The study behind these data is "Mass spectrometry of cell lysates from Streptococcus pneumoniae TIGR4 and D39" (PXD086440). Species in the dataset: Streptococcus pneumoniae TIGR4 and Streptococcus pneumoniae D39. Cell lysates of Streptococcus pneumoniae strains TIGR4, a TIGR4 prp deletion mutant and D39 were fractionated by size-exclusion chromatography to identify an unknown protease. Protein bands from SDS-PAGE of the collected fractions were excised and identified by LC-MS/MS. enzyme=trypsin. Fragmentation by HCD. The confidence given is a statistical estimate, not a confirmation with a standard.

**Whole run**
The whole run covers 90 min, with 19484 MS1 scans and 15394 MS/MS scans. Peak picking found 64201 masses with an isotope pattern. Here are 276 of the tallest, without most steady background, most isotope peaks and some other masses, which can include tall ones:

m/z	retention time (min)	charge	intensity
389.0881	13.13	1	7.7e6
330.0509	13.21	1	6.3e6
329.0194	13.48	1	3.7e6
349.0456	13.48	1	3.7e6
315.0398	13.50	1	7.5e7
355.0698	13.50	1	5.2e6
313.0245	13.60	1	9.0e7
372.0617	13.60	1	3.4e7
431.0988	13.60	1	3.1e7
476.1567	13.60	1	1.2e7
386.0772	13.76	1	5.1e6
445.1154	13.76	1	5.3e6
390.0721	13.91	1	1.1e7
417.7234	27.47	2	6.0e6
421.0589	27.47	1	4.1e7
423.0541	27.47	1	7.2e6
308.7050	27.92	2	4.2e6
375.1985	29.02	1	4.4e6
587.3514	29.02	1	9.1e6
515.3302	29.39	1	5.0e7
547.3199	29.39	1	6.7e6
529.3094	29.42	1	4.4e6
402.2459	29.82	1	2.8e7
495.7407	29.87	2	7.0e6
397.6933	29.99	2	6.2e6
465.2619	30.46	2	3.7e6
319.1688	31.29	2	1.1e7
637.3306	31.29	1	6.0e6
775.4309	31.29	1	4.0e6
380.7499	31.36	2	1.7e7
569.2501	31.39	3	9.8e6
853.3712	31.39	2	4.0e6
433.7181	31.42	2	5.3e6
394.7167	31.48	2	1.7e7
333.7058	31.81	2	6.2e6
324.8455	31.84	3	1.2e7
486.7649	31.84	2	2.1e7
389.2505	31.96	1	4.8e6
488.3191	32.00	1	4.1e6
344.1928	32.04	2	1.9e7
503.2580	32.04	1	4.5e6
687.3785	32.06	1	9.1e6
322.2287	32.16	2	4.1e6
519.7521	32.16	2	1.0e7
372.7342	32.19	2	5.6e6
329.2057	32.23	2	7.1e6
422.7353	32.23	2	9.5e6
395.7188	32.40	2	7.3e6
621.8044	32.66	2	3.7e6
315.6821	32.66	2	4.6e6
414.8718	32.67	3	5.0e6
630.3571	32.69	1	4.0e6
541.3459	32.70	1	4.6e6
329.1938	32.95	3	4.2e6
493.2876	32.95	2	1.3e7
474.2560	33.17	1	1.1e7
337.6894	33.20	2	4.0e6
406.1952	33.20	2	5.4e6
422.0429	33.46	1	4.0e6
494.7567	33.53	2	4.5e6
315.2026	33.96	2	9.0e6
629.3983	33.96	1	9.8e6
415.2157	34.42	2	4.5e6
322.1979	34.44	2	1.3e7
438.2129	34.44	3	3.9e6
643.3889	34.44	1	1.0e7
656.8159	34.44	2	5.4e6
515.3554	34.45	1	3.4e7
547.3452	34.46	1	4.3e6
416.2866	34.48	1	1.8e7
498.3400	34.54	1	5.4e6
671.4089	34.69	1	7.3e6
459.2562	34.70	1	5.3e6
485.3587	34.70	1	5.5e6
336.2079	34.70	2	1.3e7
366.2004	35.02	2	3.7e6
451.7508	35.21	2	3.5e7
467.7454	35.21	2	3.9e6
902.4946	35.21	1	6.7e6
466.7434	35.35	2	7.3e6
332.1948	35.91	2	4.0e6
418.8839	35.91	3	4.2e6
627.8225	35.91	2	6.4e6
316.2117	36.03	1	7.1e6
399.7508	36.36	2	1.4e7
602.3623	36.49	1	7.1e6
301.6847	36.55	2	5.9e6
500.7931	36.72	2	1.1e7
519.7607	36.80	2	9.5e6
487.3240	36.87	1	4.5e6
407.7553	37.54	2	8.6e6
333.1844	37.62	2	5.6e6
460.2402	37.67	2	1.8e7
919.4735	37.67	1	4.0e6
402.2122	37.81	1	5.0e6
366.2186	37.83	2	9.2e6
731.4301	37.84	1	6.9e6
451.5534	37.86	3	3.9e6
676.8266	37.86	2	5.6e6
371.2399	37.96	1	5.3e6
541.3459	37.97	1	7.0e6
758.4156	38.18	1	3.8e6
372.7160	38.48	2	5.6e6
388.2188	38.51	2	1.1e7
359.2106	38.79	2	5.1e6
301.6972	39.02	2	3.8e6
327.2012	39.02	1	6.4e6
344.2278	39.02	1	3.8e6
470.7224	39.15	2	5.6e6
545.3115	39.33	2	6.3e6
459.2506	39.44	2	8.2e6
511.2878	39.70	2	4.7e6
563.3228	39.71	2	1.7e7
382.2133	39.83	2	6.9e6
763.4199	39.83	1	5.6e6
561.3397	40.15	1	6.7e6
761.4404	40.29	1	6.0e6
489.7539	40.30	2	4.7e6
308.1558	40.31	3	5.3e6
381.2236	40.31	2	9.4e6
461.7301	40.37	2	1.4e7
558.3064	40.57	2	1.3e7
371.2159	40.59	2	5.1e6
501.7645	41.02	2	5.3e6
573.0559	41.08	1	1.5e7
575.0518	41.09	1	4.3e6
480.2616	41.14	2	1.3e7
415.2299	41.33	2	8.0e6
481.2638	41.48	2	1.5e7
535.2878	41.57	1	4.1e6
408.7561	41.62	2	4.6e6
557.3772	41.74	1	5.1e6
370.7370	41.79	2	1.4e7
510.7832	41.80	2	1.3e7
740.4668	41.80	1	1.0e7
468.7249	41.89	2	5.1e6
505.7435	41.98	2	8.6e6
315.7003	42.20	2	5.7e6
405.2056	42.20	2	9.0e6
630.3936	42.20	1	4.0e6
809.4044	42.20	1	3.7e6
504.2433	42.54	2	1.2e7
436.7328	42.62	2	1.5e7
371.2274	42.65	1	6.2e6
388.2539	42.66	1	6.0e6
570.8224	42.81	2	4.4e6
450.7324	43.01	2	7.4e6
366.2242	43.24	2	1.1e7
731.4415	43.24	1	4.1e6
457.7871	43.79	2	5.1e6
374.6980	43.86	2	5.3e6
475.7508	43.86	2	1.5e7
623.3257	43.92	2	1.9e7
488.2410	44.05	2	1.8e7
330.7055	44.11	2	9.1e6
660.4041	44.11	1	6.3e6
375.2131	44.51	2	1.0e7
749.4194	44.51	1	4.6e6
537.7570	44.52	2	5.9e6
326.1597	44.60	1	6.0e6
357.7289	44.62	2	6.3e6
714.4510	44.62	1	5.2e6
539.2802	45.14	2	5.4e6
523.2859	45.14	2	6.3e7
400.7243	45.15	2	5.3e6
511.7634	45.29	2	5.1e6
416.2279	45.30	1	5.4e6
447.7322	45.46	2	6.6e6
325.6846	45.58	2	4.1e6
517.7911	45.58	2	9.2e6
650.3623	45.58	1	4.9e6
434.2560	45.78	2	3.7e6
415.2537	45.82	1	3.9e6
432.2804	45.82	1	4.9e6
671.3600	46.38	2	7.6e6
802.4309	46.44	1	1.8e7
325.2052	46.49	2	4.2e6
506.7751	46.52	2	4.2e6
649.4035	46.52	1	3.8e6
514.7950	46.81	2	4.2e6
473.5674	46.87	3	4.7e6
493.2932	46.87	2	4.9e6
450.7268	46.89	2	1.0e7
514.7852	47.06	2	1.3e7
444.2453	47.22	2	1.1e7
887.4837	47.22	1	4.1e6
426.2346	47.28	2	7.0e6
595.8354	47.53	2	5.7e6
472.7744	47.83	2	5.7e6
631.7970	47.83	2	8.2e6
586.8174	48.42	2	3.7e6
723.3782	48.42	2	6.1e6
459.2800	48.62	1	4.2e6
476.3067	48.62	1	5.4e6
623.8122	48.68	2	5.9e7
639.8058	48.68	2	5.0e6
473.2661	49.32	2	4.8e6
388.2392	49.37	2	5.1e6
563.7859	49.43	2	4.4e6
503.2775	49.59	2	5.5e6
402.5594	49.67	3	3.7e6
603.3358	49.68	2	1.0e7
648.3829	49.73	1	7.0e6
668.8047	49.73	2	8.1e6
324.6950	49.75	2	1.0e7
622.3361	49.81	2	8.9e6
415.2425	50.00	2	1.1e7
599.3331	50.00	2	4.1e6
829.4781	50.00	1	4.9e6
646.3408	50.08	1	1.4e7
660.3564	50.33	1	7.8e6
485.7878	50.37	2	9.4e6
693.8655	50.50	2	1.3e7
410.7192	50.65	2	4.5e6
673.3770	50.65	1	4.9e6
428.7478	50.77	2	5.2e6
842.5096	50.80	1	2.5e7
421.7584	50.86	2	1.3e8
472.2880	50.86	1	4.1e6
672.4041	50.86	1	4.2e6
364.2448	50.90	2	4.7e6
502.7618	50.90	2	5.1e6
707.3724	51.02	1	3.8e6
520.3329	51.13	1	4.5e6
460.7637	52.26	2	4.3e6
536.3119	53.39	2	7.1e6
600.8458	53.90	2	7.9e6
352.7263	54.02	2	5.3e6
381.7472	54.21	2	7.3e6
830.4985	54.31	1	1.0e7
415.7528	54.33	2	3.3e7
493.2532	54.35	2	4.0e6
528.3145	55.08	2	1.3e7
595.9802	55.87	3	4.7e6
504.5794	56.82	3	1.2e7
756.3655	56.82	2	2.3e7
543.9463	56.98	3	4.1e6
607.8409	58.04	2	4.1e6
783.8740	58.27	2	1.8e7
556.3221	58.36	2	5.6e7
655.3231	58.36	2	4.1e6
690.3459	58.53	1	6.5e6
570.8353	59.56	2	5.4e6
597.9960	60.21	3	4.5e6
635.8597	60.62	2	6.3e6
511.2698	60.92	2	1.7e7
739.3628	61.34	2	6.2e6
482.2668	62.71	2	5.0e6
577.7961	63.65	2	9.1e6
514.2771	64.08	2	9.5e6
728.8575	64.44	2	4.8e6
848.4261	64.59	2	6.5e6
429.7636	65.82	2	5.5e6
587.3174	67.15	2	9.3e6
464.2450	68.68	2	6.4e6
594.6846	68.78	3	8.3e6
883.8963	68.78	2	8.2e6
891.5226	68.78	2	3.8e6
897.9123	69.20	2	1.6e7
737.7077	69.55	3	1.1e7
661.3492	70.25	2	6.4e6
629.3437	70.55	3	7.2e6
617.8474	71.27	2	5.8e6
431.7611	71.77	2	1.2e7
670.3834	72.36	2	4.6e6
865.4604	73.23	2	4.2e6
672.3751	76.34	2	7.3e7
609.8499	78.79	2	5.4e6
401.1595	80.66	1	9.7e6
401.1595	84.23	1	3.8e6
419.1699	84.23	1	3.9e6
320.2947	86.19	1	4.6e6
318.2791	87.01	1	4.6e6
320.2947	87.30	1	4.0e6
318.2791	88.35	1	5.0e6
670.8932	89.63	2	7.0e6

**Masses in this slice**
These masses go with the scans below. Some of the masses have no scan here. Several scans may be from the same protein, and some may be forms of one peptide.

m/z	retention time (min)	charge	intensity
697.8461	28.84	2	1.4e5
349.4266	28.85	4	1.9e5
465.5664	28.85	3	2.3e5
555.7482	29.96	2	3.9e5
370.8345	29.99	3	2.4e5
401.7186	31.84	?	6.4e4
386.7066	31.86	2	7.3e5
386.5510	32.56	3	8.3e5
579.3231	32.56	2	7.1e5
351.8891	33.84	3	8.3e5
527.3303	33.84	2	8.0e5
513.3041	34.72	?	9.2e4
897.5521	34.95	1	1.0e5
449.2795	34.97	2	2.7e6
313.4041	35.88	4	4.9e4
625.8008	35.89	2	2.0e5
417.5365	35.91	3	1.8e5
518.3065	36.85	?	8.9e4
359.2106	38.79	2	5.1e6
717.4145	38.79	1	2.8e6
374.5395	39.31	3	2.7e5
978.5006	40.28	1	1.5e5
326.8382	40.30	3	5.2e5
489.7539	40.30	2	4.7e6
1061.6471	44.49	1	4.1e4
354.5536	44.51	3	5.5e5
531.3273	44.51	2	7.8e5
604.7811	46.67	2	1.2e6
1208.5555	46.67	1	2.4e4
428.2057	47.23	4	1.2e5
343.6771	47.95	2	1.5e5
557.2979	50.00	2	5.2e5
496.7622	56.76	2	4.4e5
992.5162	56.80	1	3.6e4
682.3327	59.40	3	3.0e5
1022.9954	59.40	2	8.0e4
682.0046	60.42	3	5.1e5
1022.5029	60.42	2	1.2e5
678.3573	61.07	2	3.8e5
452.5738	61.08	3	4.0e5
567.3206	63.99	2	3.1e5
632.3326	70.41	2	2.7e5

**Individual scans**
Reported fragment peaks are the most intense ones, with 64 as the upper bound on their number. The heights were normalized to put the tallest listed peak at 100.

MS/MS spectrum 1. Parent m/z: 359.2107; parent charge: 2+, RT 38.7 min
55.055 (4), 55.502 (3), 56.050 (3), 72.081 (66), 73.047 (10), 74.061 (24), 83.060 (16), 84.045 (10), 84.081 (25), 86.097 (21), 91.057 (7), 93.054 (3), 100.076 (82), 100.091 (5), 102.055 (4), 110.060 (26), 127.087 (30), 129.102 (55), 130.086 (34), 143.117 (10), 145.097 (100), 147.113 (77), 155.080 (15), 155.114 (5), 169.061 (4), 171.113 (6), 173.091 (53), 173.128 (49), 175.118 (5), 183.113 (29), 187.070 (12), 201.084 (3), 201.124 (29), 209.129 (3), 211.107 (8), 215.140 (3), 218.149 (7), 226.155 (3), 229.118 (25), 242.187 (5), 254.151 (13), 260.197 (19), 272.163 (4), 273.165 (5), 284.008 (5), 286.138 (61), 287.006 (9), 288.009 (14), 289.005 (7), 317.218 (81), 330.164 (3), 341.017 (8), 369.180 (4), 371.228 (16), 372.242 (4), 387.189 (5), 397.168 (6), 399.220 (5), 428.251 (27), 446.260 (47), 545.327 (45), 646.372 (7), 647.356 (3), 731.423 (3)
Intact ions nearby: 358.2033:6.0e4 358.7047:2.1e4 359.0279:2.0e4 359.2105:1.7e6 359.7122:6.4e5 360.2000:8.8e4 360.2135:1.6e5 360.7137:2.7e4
Peak assignments: 147.11 y1 +K, 260.20 y2 +L, 317.22 y3 +G, 446.26 y4 +E, 545.33 y5 +V, 273.17 y5++, 646.37 y6 +T, 173.09 b2 +AT, 272.16 b3 +V, 129.10 y1-H2O, 130.09 y1-NH3, 242.19 y2-H2O, 428.25 y4-H2O, 155.08 b2-H2O, 254.15 b3-H2O, 145.10 a2, 143.12 GL-CO internal, 169.06 EG-H2O internal, 171.11 GL internal, 173.13 TV-CO internal, 183.11 TV-H2O internal, 187.07 EG internal, 201.12 TV internal, 211.11 VE-H2O internal, 229.12 VE internal, 286.14 VEG internal, 330.16 TVE internal, 387.19 TVEG internal, 399.22 VEGL internal, 72.08 imm V, 74.06 imm T, 84.05 imm E-H2O, 84.08 imm K-NH3, 86.10 imm L/I, 102.06 imm E
Interpretation: ATVEGLK, high, 99%

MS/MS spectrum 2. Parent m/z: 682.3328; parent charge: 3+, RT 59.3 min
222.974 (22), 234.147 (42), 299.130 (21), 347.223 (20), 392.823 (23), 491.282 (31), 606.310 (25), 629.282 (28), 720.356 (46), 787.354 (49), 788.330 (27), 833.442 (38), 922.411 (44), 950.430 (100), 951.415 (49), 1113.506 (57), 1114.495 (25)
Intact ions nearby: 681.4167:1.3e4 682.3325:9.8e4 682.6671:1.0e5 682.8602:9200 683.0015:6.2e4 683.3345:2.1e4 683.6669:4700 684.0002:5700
Peak assignments: 234.15 y2 +SK, 347.22 y3 +I, 491.28 y5 +GS, 606.31 y6 +N[Deamidated], 720.36 y7 +N, 833.44 y8 +L, 629.28 b5, 787.35 b7 +SA, 950.43 b8 +Y, 1113.51 b9 +Y
Interpretation: VREEDSAYYVLNN[Deamidated]GSISK, high, 98%

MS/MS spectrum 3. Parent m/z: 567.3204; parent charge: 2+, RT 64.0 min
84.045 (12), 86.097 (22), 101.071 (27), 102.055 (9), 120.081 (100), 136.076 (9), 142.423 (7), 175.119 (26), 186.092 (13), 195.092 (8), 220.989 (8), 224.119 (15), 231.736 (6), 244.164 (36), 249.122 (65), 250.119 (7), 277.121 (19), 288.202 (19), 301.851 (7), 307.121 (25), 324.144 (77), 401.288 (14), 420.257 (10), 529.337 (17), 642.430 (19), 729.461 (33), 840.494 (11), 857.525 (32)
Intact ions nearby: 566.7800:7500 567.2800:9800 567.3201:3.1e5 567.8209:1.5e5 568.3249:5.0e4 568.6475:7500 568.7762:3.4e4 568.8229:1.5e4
Peak assignments: 175.12 y1 +R, 288.20 y2 +L, 401.29 y3 +I, 529.34 y4 +Q, 642.43 y5 +L, 729.46 y6 +S, 857.53 y7 +Q, 277.12 b2 +FE, 840.49 y7-NH3, 420.26 y7-H2O++, 249.12 a2, 84.05 imm E-H2O, 86.10 imm L/I, 101.07 imm Q, 102.06 imm E, 120.08 imm F
Interpretation: FEQSLQILR, high, 99%

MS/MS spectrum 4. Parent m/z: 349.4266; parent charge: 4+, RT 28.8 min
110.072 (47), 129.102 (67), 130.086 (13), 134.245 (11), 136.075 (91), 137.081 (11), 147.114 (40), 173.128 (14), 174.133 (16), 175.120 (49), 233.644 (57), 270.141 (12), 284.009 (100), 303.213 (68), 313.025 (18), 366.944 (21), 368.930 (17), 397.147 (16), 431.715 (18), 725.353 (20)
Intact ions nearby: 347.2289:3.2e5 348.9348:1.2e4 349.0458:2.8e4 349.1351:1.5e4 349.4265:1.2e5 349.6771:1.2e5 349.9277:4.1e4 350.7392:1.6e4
Peak assignments: 175.12 y1 +R, 303.21 y2 +K, 233.64 y3++ +Y, 725.35 y6 +SGD, 431.72 y7++ +H, 270.14 b3-NH3, 397.15 HSGD internal, 110.07 imm H, 136.08 imm Y, 137.08 imm Y iso1
Interpretation: KASM[Oxidation]VHSGDYKR, fairly high, 90%

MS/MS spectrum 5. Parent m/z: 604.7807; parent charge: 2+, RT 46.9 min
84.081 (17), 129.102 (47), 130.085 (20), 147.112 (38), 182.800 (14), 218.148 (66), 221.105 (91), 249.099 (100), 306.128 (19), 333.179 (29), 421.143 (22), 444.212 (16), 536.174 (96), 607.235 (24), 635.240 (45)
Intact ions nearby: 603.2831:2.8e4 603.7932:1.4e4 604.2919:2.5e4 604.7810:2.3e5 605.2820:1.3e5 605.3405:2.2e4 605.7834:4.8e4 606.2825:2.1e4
Peak assignments: 147.11 y1 +K, 218.15 y2 +A, 333.18 y3 +D, 249.10 b2 +[Gln->pyro-Glu]-QH, 421.14 b4 +GD, 536.17 b5 +D, 635.24 b6 +V, 129.10 y1-H2O, 130.09 y1-NH3, 444.21 y4-NH3, 221.11 a2, 84.08 imm K-NH3
Interpretation: [Gln->pyro-Glu]-QHGDDVLQDAK, high, 99%

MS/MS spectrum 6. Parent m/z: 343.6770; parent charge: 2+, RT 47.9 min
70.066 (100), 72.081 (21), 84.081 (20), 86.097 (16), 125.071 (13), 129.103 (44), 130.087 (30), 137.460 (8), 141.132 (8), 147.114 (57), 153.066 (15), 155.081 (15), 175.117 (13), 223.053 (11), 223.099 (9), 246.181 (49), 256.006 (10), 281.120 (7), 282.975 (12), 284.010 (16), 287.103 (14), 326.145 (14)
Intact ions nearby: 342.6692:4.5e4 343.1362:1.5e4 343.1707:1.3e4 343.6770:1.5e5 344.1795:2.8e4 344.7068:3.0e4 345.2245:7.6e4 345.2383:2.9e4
Peak assignments: no assignments
Interpretation: unknown

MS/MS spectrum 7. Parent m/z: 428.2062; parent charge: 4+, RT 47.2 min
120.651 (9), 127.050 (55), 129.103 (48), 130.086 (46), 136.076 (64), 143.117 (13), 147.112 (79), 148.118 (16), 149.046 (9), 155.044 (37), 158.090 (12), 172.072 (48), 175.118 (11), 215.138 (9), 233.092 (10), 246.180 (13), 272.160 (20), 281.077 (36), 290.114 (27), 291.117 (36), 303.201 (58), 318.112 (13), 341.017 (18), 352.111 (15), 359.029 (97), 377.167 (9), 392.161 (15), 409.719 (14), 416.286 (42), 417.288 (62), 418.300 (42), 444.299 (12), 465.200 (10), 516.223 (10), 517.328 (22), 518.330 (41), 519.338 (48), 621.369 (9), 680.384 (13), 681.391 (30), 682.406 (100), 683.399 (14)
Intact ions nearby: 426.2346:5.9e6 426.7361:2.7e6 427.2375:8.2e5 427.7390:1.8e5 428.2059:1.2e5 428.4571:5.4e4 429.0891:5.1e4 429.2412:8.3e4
Peak assignments: no assignments
Interpretation: unassigned

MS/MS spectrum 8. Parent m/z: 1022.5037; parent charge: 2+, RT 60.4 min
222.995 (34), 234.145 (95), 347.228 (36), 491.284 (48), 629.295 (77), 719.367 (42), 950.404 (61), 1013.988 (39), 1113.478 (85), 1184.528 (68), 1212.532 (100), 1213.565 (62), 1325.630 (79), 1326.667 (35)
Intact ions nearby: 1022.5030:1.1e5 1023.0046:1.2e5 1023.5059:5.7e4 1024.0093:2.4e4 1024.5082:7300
Relative to scan 2, this peptide measures about 0.98 Da lighter. The peaks in common include scan 2's b5, y2, y3 and y5. Moved by the same mass: that scan's y7 to 719.37.
Peak assignments: 234.15 y2 +SK, 347.23 y3 +I, 491.28 y5 +GS, 719.37 y7 +NN, 629.30 b5, 950.40 b8 +SAY, 1113.48 b9 +Y, 1212.53 b10 +V, 1325.63 b11 +L, 1013.99 prec-NH3++
Interpretation: VREEDSAYYVLNNGSISK, fairly high, 90%

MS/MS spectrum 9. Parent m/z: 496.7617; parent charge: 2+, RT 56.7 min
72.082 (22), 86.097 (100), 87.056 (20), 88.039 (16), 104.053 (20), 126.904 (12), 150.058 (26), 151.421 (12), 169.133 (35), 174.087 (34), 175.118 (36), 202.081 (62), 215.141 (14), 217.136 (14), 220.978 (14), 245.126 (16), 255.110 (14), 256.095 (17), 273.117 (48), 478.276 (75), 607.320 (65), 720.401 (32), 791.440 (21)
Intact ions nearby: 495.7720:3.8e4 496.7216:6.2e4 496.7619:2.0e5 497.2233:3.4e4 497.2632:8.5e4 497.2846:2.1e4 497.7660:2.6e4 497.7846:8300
Peak assignments: 175.12 y1 +R, 478.28 y4 +GFV, 607.32 y5 +E, 720.40 y6 +I, 791.44 y7 +A, 202.08 b2 +NS, 273.12 b3 +A, 255.11 b3-H2O, 256.10 b3-NH3, 87.06 a1, 174.09 a2, 245.13 a3, 72.08 imm V, 86.10 imm L/I
Interpretation: NSAIEGFVR, high, 99%

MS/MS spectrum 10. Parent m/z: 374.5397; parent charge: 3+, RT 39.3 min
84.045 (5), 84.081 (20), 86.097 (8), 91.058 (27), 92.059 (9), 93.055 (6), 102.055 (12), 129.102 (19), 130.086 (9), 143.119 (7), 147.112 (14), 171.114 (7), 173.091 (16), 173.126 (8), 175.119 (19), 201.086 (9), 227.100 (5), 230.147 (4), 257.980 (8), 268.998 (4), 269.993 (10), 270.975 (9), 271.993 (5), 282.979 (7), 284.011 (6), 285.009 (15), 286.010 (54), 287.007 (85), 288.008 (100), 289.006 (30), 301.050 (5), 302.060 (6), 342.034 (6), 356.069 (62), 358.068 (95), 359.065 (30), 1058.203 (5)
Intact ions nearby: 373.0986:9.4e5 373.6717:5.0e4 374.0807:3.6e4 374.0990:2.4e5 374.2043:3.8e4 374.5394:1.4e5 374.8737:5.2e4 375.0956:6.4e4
Peak assignments: no assignments
Interpretation: unknown

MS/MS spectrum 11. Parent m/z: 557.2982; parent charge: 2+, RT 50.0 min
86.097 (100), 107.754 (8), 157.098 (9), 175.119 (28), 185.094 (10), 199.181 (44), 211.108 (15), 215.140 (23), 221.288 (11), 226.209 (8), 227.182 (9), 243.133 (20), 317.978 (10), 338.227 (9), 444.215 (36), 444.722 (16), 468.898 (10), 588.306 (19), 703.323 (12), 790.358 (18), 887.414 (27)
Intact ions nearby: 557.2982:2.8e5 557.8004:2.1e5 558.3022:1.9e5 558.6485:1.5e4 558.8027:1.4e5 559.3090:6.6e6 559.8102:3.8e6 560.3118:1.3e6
Peak assignments: 175.12 y1 +R, 588.31 y5, 703.32 y6 +D, 790.36 y7 +S, 887.41 y8 +P, 444.22 y8++, 199.18 a2, 86.10 imm L/I
Interpretation: ILPSDNIADR, high, 99%

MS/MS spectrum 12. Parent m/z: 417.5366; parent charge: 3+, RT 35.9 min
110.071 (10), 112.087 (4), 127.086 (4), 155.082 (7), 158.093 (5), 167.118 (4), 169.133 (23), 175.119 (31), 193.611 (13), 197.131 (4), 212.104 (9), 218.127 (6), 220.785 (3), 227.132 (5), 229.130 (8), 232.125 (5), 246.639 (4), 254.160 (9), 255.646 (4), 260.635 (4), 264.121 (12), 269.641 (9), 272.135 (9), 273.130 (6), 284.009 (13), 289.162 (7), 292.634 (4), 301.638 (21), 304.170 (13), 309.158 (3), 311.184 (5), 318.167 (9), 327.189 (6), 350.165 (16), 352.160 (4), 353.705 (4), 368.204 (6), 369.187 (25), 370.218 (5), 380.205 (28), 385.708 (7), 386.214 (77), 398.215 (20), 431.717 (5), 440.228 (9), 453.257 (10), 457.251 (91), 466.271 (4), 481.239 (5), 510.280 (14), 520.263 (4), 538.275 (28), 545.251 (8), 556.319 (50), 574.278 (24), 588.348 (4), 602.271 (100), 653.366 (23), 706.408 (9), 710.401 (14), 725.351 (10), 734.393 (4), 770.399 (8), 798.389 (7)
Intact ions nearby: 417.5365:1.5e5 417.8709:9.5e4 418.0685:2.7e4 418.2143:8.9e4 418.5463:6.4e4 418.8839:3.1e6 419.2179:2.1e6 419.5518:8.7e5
Relative to scan 4, this peptide measures about 144.09 Da lighter. The peaks in common include that scan's y1, y6 and y7++.
Peak assignments: 175.12 y1 +R, 466.27 y3 +YK, 725.35 y6 +SGD, 431.72 y7++ +H, 481.24 y8++ +V, 158.09 y1-NH3, 110.07 imm H, 112.09 imm R-NH3
Interpretation: ASMVHSGDYKR, fairly high, 90%

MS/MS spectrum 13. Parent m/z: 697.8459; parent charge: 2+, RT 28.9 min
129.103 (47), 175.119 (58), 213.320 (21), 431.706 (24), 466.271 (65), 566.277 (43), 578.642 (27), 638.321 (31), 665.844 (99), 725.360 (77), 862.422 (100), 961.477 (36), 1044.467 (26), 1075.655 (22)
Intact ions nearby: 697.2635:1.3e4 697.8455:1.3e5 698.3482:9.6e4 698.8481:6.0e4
Same neutral mass as scan 4, in a different charge state and at about the same time. The peaks in common include that scan's y1, y6 and y7++.
Peak assignments: 175.12 y1 +R, 466.27 y3 +YK, 638.32 y5 +GD, 725.36 y6 +S, 862.42 y7 +H, 431.71 y7++, 961.48 y8 +V, 665.84 prec-CH4SO++
Interpretation: KASM[Oxidation]VHSGDYKR, high, 99%

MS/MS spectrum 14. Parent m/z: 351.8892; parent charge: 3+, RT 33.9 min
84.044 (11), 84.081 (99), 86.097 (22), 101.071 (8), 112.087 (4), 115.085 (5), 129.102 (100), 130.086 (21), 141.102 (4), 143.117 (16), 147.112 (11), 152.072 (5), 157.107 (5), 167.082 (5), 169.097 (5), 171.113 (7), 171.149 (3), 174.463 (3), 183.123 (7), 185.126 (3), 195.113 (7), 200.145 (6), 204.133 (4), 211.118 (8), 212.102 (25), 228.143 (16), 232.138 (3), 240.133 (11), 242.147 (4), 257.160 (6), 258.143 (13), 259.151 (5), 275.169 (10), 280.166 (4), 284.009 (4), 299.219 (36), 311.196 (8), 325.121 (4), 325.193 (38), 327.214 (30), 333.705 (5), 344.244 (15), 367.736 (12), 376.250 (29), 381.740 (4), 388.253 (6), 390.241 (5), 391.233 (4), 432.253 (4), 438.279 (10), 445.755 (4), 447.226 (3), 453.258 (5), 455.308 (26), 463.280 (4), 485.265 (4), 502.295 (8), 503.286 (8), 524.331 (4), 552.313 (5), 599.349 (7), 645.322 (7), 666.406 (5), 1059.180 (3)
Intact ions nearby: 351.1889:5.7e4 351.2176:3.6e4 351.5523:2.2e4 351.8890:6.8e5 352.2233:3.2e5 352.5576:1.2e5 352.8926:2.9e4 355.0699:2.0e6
Peak assignments: 147.11 y1 +K, 275.17 y2 +Q, 388.25 y3 +L, 502.30 y4 +N, 599.35 y5 +P, 228.14 b2 +RA, 327.21 b3 +V, 455.31 b4 +K, 666.41 b6 +PN, 333.71 b6++, 390.24 b7++ +L, 129.10 y1-H2O, 130.09 y1-NH3, 257.16 y2-H2O, 258.14 y2-NH3, 485.27 y4-NH3, 211.12 b2-NH3, 438.28 b4-NH3, 325.19 b6-NH3++, 381.74 b7-NH3++, 445.76 b8-NH3++, 299.22 a3, 84.04 imm Q-NH3, 84.08 imm K-NH3, 86.10 imm L/I, 101.07 imm Q, 112.09 imm R-NH3
Interpretation: RAVKPNLQK, high, 99%

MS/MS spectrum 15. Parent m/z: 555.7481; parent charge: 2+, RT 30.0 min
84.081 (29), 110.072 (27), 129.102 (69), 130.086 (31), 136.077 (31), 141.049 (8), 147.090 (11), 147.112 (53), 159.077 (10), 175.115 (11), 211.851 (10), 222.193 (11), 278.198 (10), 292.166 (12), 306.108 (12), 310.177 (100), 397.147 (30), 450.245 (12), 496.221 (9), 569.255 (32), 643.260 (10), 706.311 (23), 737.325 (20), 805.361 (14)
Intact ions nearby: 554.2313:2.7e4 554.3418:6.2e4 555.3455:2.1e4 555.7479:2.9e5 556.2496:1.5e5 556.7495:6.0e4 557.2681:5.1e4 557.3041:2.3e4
Peak assignments: 147.11 y1 +K, 310.18 y2 +Y, 569.26 y5 +SGD, 706.31 y6 +H, 159.08 b2 +AS, 306.11 b3 +M[Oxidation], 129.10 y1-H2O, 130.09 y1-NH3, 292.17 y2-H2O, 397.15 HSGD internal, 84.08 imm K-NH3, 110.07 imm H, 136.08 imm Y
Interpretation: ASM[Oxidation]VHSGDYK, high, 99%

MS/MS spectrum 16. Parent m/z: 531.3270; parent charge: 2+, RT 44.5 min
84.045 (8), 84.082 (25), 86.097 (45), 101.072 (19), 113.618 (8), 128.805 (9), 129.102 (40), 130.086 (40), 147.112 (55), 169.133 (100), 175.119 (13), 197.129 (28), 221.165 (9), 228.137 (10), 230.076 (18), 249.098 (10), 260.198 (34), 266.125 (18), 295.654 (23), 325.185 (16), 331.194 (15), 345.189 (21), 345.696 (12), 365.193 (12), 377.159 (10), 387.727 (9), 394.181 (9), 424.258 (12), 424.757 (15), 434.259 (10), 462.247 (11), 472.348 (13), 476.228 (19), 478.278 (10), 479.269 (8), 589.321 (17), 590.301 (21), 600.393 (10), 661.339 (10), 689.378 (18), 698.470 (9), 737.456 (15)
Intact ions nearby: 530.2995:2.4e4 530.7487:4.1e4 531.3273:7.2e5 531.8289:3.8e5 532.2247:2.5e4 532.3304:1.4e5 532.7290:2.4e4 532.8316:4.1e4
Peak assignments: 147.11 y1 +K, 260.20 y2 +L, 472.35 y4 +VL, 737.46 y6 +HQ, 197.13 b2 +PV, 325.19 b3 +Q, 462.25 b4 +H, 590.30 b5 +Q, 295.65 b5++, 689.38 b6 +V, 345.19 b6++, 129.10 y1-H2O, 130.09 y1-NH3, 424.76 y7-NH3++, 169.13 a2, 266.13 QH internal, 365.19 VQH internal, 394.18 QHQ internal, 478.28 HQVL internal, 84.05 imm Q-NH3, 84.08 imm K-NH3, 86.10 imm L/I, 101.07 imm Q
Interpretation: PVQHQVLLK, high, 99%

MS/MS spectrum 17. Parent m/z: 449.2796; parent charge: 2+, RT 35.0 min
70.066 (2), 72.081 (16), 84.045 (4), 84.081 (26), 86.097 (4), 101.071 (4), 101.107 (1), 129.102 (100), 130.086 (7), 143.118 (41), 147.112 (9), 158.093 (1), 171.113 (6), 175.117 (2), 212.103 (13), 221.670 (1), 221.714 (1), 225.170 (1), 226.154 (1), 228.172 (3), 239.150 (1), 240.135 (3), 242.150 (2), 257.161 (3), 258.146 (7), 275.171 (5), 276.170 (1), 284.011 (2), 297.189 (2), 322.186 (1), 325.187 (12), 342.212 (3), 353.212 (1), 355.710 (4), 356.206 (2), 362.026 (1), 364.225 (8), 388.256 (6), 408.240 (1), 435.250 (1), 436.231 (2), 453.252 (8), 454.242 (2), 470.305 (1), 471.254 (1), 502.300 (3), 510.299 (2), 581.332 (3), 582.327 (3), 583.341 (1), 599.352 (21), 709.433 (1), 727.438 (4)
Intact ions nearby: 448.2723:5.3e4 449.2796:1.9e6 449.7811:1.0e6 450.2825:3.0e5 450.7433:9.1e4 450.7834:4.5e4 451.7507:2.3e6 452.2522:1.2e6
Compared with scan 14, this peptide measures about 156.10 Da lighter. Recurring here: that scan's y1, y2, y3, y4 and y5. Shifted by that mass: that scan's b3 to 171.11 (b2 here), b6 to 510.30 (b5 here).
Peak assignments: 147.11 y1 +K, 275.17 y2 +Q, 388.26 y3 +L, 502.30 y4 +N, 599.35 y5 +P, 727.44 y6 +K, 364.23 y6++, 171.11 b2 +AV, 510.30 b5 +KPN, 129.10 y1-H2O, 130.09 y1-NH3, 257.16 y2-H2O, 258.15 y2-NH3, 582.33 y5-NH3, 355.71 y6-NH3++, 143.12 a2, 212.10 PN internal, 226.15 KP internal, 228.17 VK internal, 242.15 LQ internal, 325.19 PNL internal, 70.07 imm P, 72.08 imm V, 84.05 imm Q-NH3, 84.08 imm K-NH3, 86.10 imm L/I, 101.07 imm Q, 101.11 imm K
Interpretation: AVKPNLQK, high, 99%

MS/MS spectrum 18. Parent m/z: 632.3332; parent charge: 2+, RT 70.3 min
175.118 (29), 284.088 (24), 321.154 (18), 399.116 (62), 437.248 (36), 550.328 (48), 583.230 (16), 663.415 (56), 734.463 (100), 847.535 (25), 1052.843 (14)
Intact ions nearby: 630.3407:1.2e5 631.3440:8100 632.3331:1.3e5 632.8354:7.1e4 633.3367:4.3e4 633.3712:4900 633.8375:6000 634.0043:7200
Peak assignments: 175.12 y1 +R, 437.25 y3 +VY, 550.33 y4 +I, 663.42 y5 +L, 847.54 y7 +LA, 321.15 y2-NH3, 284.09 b3-H2O, 399.12 b4-H2O, 583.23 b6-H2O
Interpretation: EGDDLALIVYR, high, 99%

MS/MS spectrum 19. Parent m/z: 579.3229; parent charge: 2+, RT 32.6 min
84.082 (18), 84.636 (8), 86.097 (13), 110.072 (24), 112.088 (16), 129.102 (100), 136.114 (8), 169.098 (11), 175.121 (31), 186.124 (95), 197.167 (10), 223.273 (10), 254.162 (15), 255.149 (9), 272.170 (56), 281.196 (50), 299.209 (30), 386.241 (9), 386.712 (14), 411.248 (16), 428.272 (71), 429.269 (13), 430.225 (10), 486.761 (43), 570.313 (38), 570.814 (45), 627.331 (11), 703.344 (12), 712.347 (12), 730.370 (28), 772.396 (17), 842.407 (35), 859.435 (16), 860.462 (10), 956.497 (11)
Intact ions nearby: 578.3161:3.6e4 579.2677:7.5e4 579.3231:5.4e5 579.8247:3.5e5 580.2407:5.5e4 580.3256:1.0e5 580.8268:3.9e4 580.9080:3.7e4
Peak assignments: 175.12 y1 +R, 272.17 y2 +P, 428.27 y3 +R, 772.40 y7, 386.71 y7++, 859.44 y8 +S, 430.23 y8++, 486.76 y9++ +L, 186.12 b2 +GK, 299.21 b3 +L, 386.24 b4 +S, 730.37 b8, 254.16 y2-H2O, 255.15 y2-NH3, 411.25 y3-NH3, 842.41 y8-NH3, 169.10 b2-NH3, 281.20 b3-H2O, 570.31 prec-H2O++, 570.81 prec-NH3++, 84.08 imm K-NH3, 86.10 imm L/I, 112.09 imm R-NH3
Interpretation: GKLSGTADRPR, high, 99%

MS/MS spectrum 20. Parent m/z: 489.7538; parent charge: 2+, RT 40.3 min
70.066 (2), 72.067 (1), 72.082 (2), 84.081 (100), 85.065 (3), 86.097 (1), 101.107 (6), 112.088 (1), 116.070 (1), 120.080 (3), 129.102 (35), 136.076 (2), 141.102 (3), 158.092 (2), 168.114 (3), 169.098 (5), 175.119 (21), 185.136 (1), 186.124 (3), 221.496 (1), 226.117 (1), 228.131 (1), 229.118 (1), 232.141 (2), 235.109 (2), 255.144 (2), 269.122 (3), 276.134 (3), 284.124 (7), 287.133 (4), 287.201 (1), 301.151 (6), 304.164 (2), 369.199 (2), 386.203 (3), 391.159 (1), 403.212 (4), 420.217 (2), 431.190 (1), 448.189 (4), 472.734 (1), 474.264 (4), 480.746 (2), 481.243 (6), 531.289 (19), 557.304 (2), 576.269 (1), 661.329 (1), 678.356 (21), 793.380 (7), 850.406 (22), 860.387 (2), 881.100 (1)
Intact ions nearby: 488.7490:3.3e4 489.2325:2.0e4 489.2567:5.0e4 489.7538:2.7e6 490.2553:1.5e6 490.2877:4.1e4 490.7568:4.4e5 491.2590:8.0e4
Peak assignments: 175.12 y1 +R, 304.16 y2 +E, 474.26 y4 +AV, 531.29 y5 +G, 678.36 y6 +F, 793.38 y7 +D, 850.41 y8 +G, 186.12 b2 +KG, 301.15 b3 +D, 576.27 b6 +FGA, 158.09 y1-NH3, 287.13 y2-NH3, 386.20 y3-NH3, 661.33 y6-NH3, 168.11 b2-H2O, 169.10 b2-NH3, 284.12 b3-NH3, 431.19 b4-NH3, 101.11 a1, 480.75 prec-H2O++, 481.24 prec-NH3++, 229.12 VE internal, 276.13 FGA internal, 391.16 DFGA internal, 72.08 imm V, 84.08 imm K-NH3, 112.09 imm R-NH3, 120.08 imm F
Interpretation: KGDFGAVER, high, 99%

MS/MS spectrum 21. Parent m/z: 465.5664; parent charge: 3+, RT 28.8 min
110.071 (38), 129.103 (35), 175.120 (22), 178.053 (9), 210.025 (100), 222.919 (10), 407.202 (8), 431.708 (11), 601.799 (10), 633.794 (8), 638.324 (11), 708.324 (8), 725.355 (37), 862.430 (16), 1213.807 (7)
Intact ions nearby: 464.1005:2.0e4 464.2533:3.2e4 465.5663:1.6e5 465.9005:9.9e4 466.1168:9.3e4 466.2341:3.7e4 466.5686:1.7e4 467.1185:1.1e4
The same neutral mass as scan 4, at another charge and at about the same time. The peaks in common include scan 4's y1, y6 and y7++.
Peak assignments: 175.12 y1 +R, 638.32 y5, 725.36 y6 +S, 862.43 y7 +H, 431.71 y7++, 633.79 y11++, 708.32 y6-NH3, 601.80 y11-CH4SO++, 110.07 imm H
Interpretation: KASM[Oxidation]VHSGDYKR, fairly high, 90%

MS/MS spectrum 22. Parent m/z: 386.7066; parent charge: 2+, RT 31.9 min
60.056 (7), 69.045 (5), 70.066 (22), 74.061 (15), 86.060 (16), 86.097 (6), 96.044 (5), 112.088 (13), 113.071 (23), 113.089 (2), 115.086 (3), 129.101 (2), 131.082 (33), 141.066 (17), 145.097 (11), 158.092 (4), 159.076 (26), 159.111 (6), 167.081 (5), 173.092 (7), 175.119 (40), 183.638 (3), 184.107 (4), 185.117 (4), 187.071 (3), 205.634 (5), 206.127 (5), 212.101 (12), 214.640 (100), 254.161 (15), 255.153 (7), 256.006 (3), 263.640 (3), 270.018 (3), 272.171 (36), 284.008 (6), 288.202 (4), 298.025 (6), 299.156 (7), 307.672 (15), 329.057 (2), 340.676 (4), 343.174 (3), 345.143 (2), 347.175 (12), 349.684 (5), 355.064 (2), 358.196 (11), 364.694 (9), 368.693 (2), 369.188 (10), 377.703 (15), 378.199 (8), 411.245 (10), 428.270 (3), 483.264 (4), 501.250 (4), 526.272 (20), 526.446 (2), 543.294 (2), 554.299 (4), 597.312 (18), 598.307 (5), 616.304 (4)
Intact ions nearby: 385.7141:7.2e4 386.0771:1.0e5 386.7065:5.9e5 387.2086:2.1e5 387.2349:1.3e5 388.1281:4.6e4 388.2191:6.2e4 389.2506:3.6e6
Against scan 19, the neutral mass is about 385.23 Da lighter. Shared peaks include that scan's y1, y2 and y3. Moved by the same mass: scan 19's b8 to 345.14 (b4 here).
Peak assignments: 175.12 y1 +R, 272.17 y2 +P, 428.27 y3 +R, 543.29 y4 +D, 307.67 y5++ +A, 358.20 y6++ +T, 159.08 b2 +GT, 345.14 b4 +AD, 158.09 y1-NH3, 254.16 y2-H2O, 411.25 y3-NH3, 526.27 y4-NH3, 263.64 y4-NH3++, 597.31 y5-NH3, 299.16 y5-NH3++, 349.68 y6-NH3++, 141.07 b2-H2O, 212.10 b3-H2O, 131.08 a2, 377.70 prec-H2O++, 378.20 prec-NH3++, 145.10 TA-CO internal, 173.09 TA internal, 187.07 AD internal, 343.17 ADR internal, 369.19 DRP internal, 70.07 imm P, 74.06 imm T, 112.09 imm R-NH3
Interpretation: GTADRPR, high, 99%

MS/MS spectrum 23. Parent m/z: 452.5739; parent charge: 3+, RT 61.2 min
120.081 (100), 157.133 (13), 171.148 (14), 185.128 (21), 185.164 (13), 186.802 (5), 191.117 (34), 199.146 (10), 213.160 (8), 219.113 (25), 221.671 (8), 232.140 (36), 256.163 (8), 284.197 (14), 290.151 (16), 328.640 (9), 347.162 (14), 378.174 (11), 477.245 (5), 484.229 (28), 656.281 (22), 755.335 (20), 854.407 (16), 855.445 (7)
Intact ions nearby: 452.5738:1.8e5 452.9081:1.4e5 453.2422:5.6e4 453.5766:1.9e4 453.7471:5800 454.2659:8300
Peak assignments: 232.14 y2 +GR, 347.16 y3 +N[Deamidated], 484.23 y4 +H, 656.28 y6 +GD, 328.64 y6++, 755.34 y7 +V, 378.17 y7++, 854.41 y8 +V, 477.25 y9++ +V, 219.11 b2 +FA, 290.15 b3 +A, 191.12 a2, 157.13 AL-CO internal, 171.15 VV-CO internal, 185.13 AL internal, 185.16 LV-CO internal, 199.15 VV internal, 213.16 LV internal, 256.16 AAL internal, 284.20 ALV internal, 120.08 imm F
Interpretation: FAALVVVGDHN[Deamidated]GR, high, 99%

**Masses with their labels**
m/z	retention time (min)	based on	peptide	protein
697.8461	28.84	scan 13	KASM[Oxidation]VHSGDYKR	rpmI
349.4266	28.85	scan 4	KASM[Oxidation]VHSGDYKR	rpmI
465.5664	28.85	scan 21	KASM[Oxidation]VHSGDYKR	rpmI
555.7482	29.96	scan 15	ASM[Oxidation]VHSGDYK	rpmI
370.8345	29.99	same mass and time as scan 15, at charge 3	ASM[Oxidation]VHSGDYK	rpmI
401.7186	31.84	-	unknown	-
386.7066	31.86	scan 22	GTADRPR	rplR
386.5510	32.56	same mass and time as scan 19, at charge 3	GKLSGTADRPR	rplR
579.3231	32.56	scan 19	GKLSGTADRPR	rplR
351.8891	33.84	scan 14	RAVKPNLQK	rpmB
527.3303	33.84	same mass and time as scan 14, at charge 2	RAVKPNLQK	rpmB
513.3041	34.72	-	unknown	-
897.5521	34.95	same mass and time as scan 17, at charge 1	AVKPNLQK	rpmB
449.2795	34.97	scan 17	AVKPNLQK	rpmB
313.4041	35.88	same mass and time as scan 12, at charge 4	ASMVHSGDYKR	rpmI
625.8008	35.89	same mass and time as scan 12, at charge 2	ASMVHSGDYKR	rpmI
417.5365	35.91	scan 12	ASMVHSGDYKR	rpmI
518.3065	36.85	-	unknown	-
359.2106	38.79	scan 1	ATVEGLK	rpsE
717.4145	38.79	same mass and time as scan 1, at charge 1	ATVEGLK	rpsE
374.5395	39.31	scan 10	unknown	-
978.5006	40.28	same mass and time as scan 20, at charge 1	KGDFGAVER	manM
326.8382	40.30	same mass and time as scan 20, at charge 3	KGDFGAVER	manM
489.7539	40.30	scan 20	KGDFGAVER	manM
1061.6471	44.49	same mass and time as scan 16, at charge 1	PVQHQVLLK	argR
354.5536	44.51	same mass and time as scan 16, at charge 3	PVQHQVLLK	argR
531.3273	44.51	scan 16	PVQHQVLLK	argR
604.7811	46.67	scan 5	[Gln->pyro-Glu]-QHGDDVLQDAK	Uncharacterized protein (A0A0H2ZMP5)
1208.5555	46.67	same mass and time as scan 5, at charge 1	[Gln->pyro-Glu]-QHGDDVLQDAK	Uncharacterized protein (A0A0H2ZMP5)
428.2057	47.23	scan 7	unknown	-
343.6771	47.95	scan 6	unknown	-
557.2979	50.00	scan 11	ILPSDNIADR	Alkaline shock response membrane anchor protein AmaP (A0A0H2ZMQ5)
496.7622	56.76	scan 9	NSAIEGFVR	Alkaline shock response membrane anchor protein AmaP (A0A0H2ZMQ5)
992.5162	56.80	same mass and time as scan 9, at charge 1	NSAIEGFVR	Alkaline shock response membrane anchor protein AmaP (A0A0H2ZMQ5)
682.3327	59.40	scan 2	VREEDSAYYVLNN[Deamidated]GSISK	argR
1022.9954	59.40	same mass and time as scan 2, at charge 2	VREEDSAYYVLNN[Deamidated]GSISK	argR
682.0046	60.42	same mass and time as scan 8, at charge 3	VREEDSAYYVLNNGSISK	argR
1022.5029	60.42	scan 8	VREEDSAYYVLNNGSISK	argR
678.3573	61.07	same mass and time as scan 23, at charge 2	FAALVVVGDHN[Deamidated]GR	rpsE
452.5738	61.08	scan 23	FAALVVVGDHN[Deamidated]GR	rpsE
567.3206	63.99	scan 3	FEQSLQILR	Prephenate dehydratase (A0A0H2ZNC6)
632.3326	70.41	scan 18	EGDDLALIVYR	gki

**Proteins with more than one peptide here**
- Scans 1 and 23: 2 peptides of Small ribosomal subunit protein uS5 (rpsE, Q04ML9). These scans cover residues 32-44 and 138-144 of its 164 residues.
- Scans 2, 8 and 16: 2 peptides of Arginine repressor (argR, A0A0H2ZPQ5). These scans cover residues 54-71 and 89-97 of its 156 residues.
- Scans 4, 12, 13, 15 and 21: 3 peptides of Large ribosomal subunit protein bL35 (rpmI, Q04KW8). These scans cover residues 46-57 of its 66 residues.
- Scans 9 and 11: 2 peptides of Alkaline shock response membrane anchor protein AmaP (SPD_1588, A0A0H2ZMQ5). These scans cover residues 95-103 and 134-143 of its 188 residues.
- Scans 14 and 17: 2 peptides of Large ribosomal subunit protein bL28 (rpmB, Q04M37). These scans cover residues 27-35 of its 62 residues.
- Scans 19 and 22: 2 peptides of Large ribosomal subunit protein uL18 (rplR, Q04MM0). These scans cover residues 20-30 of its 118 residues.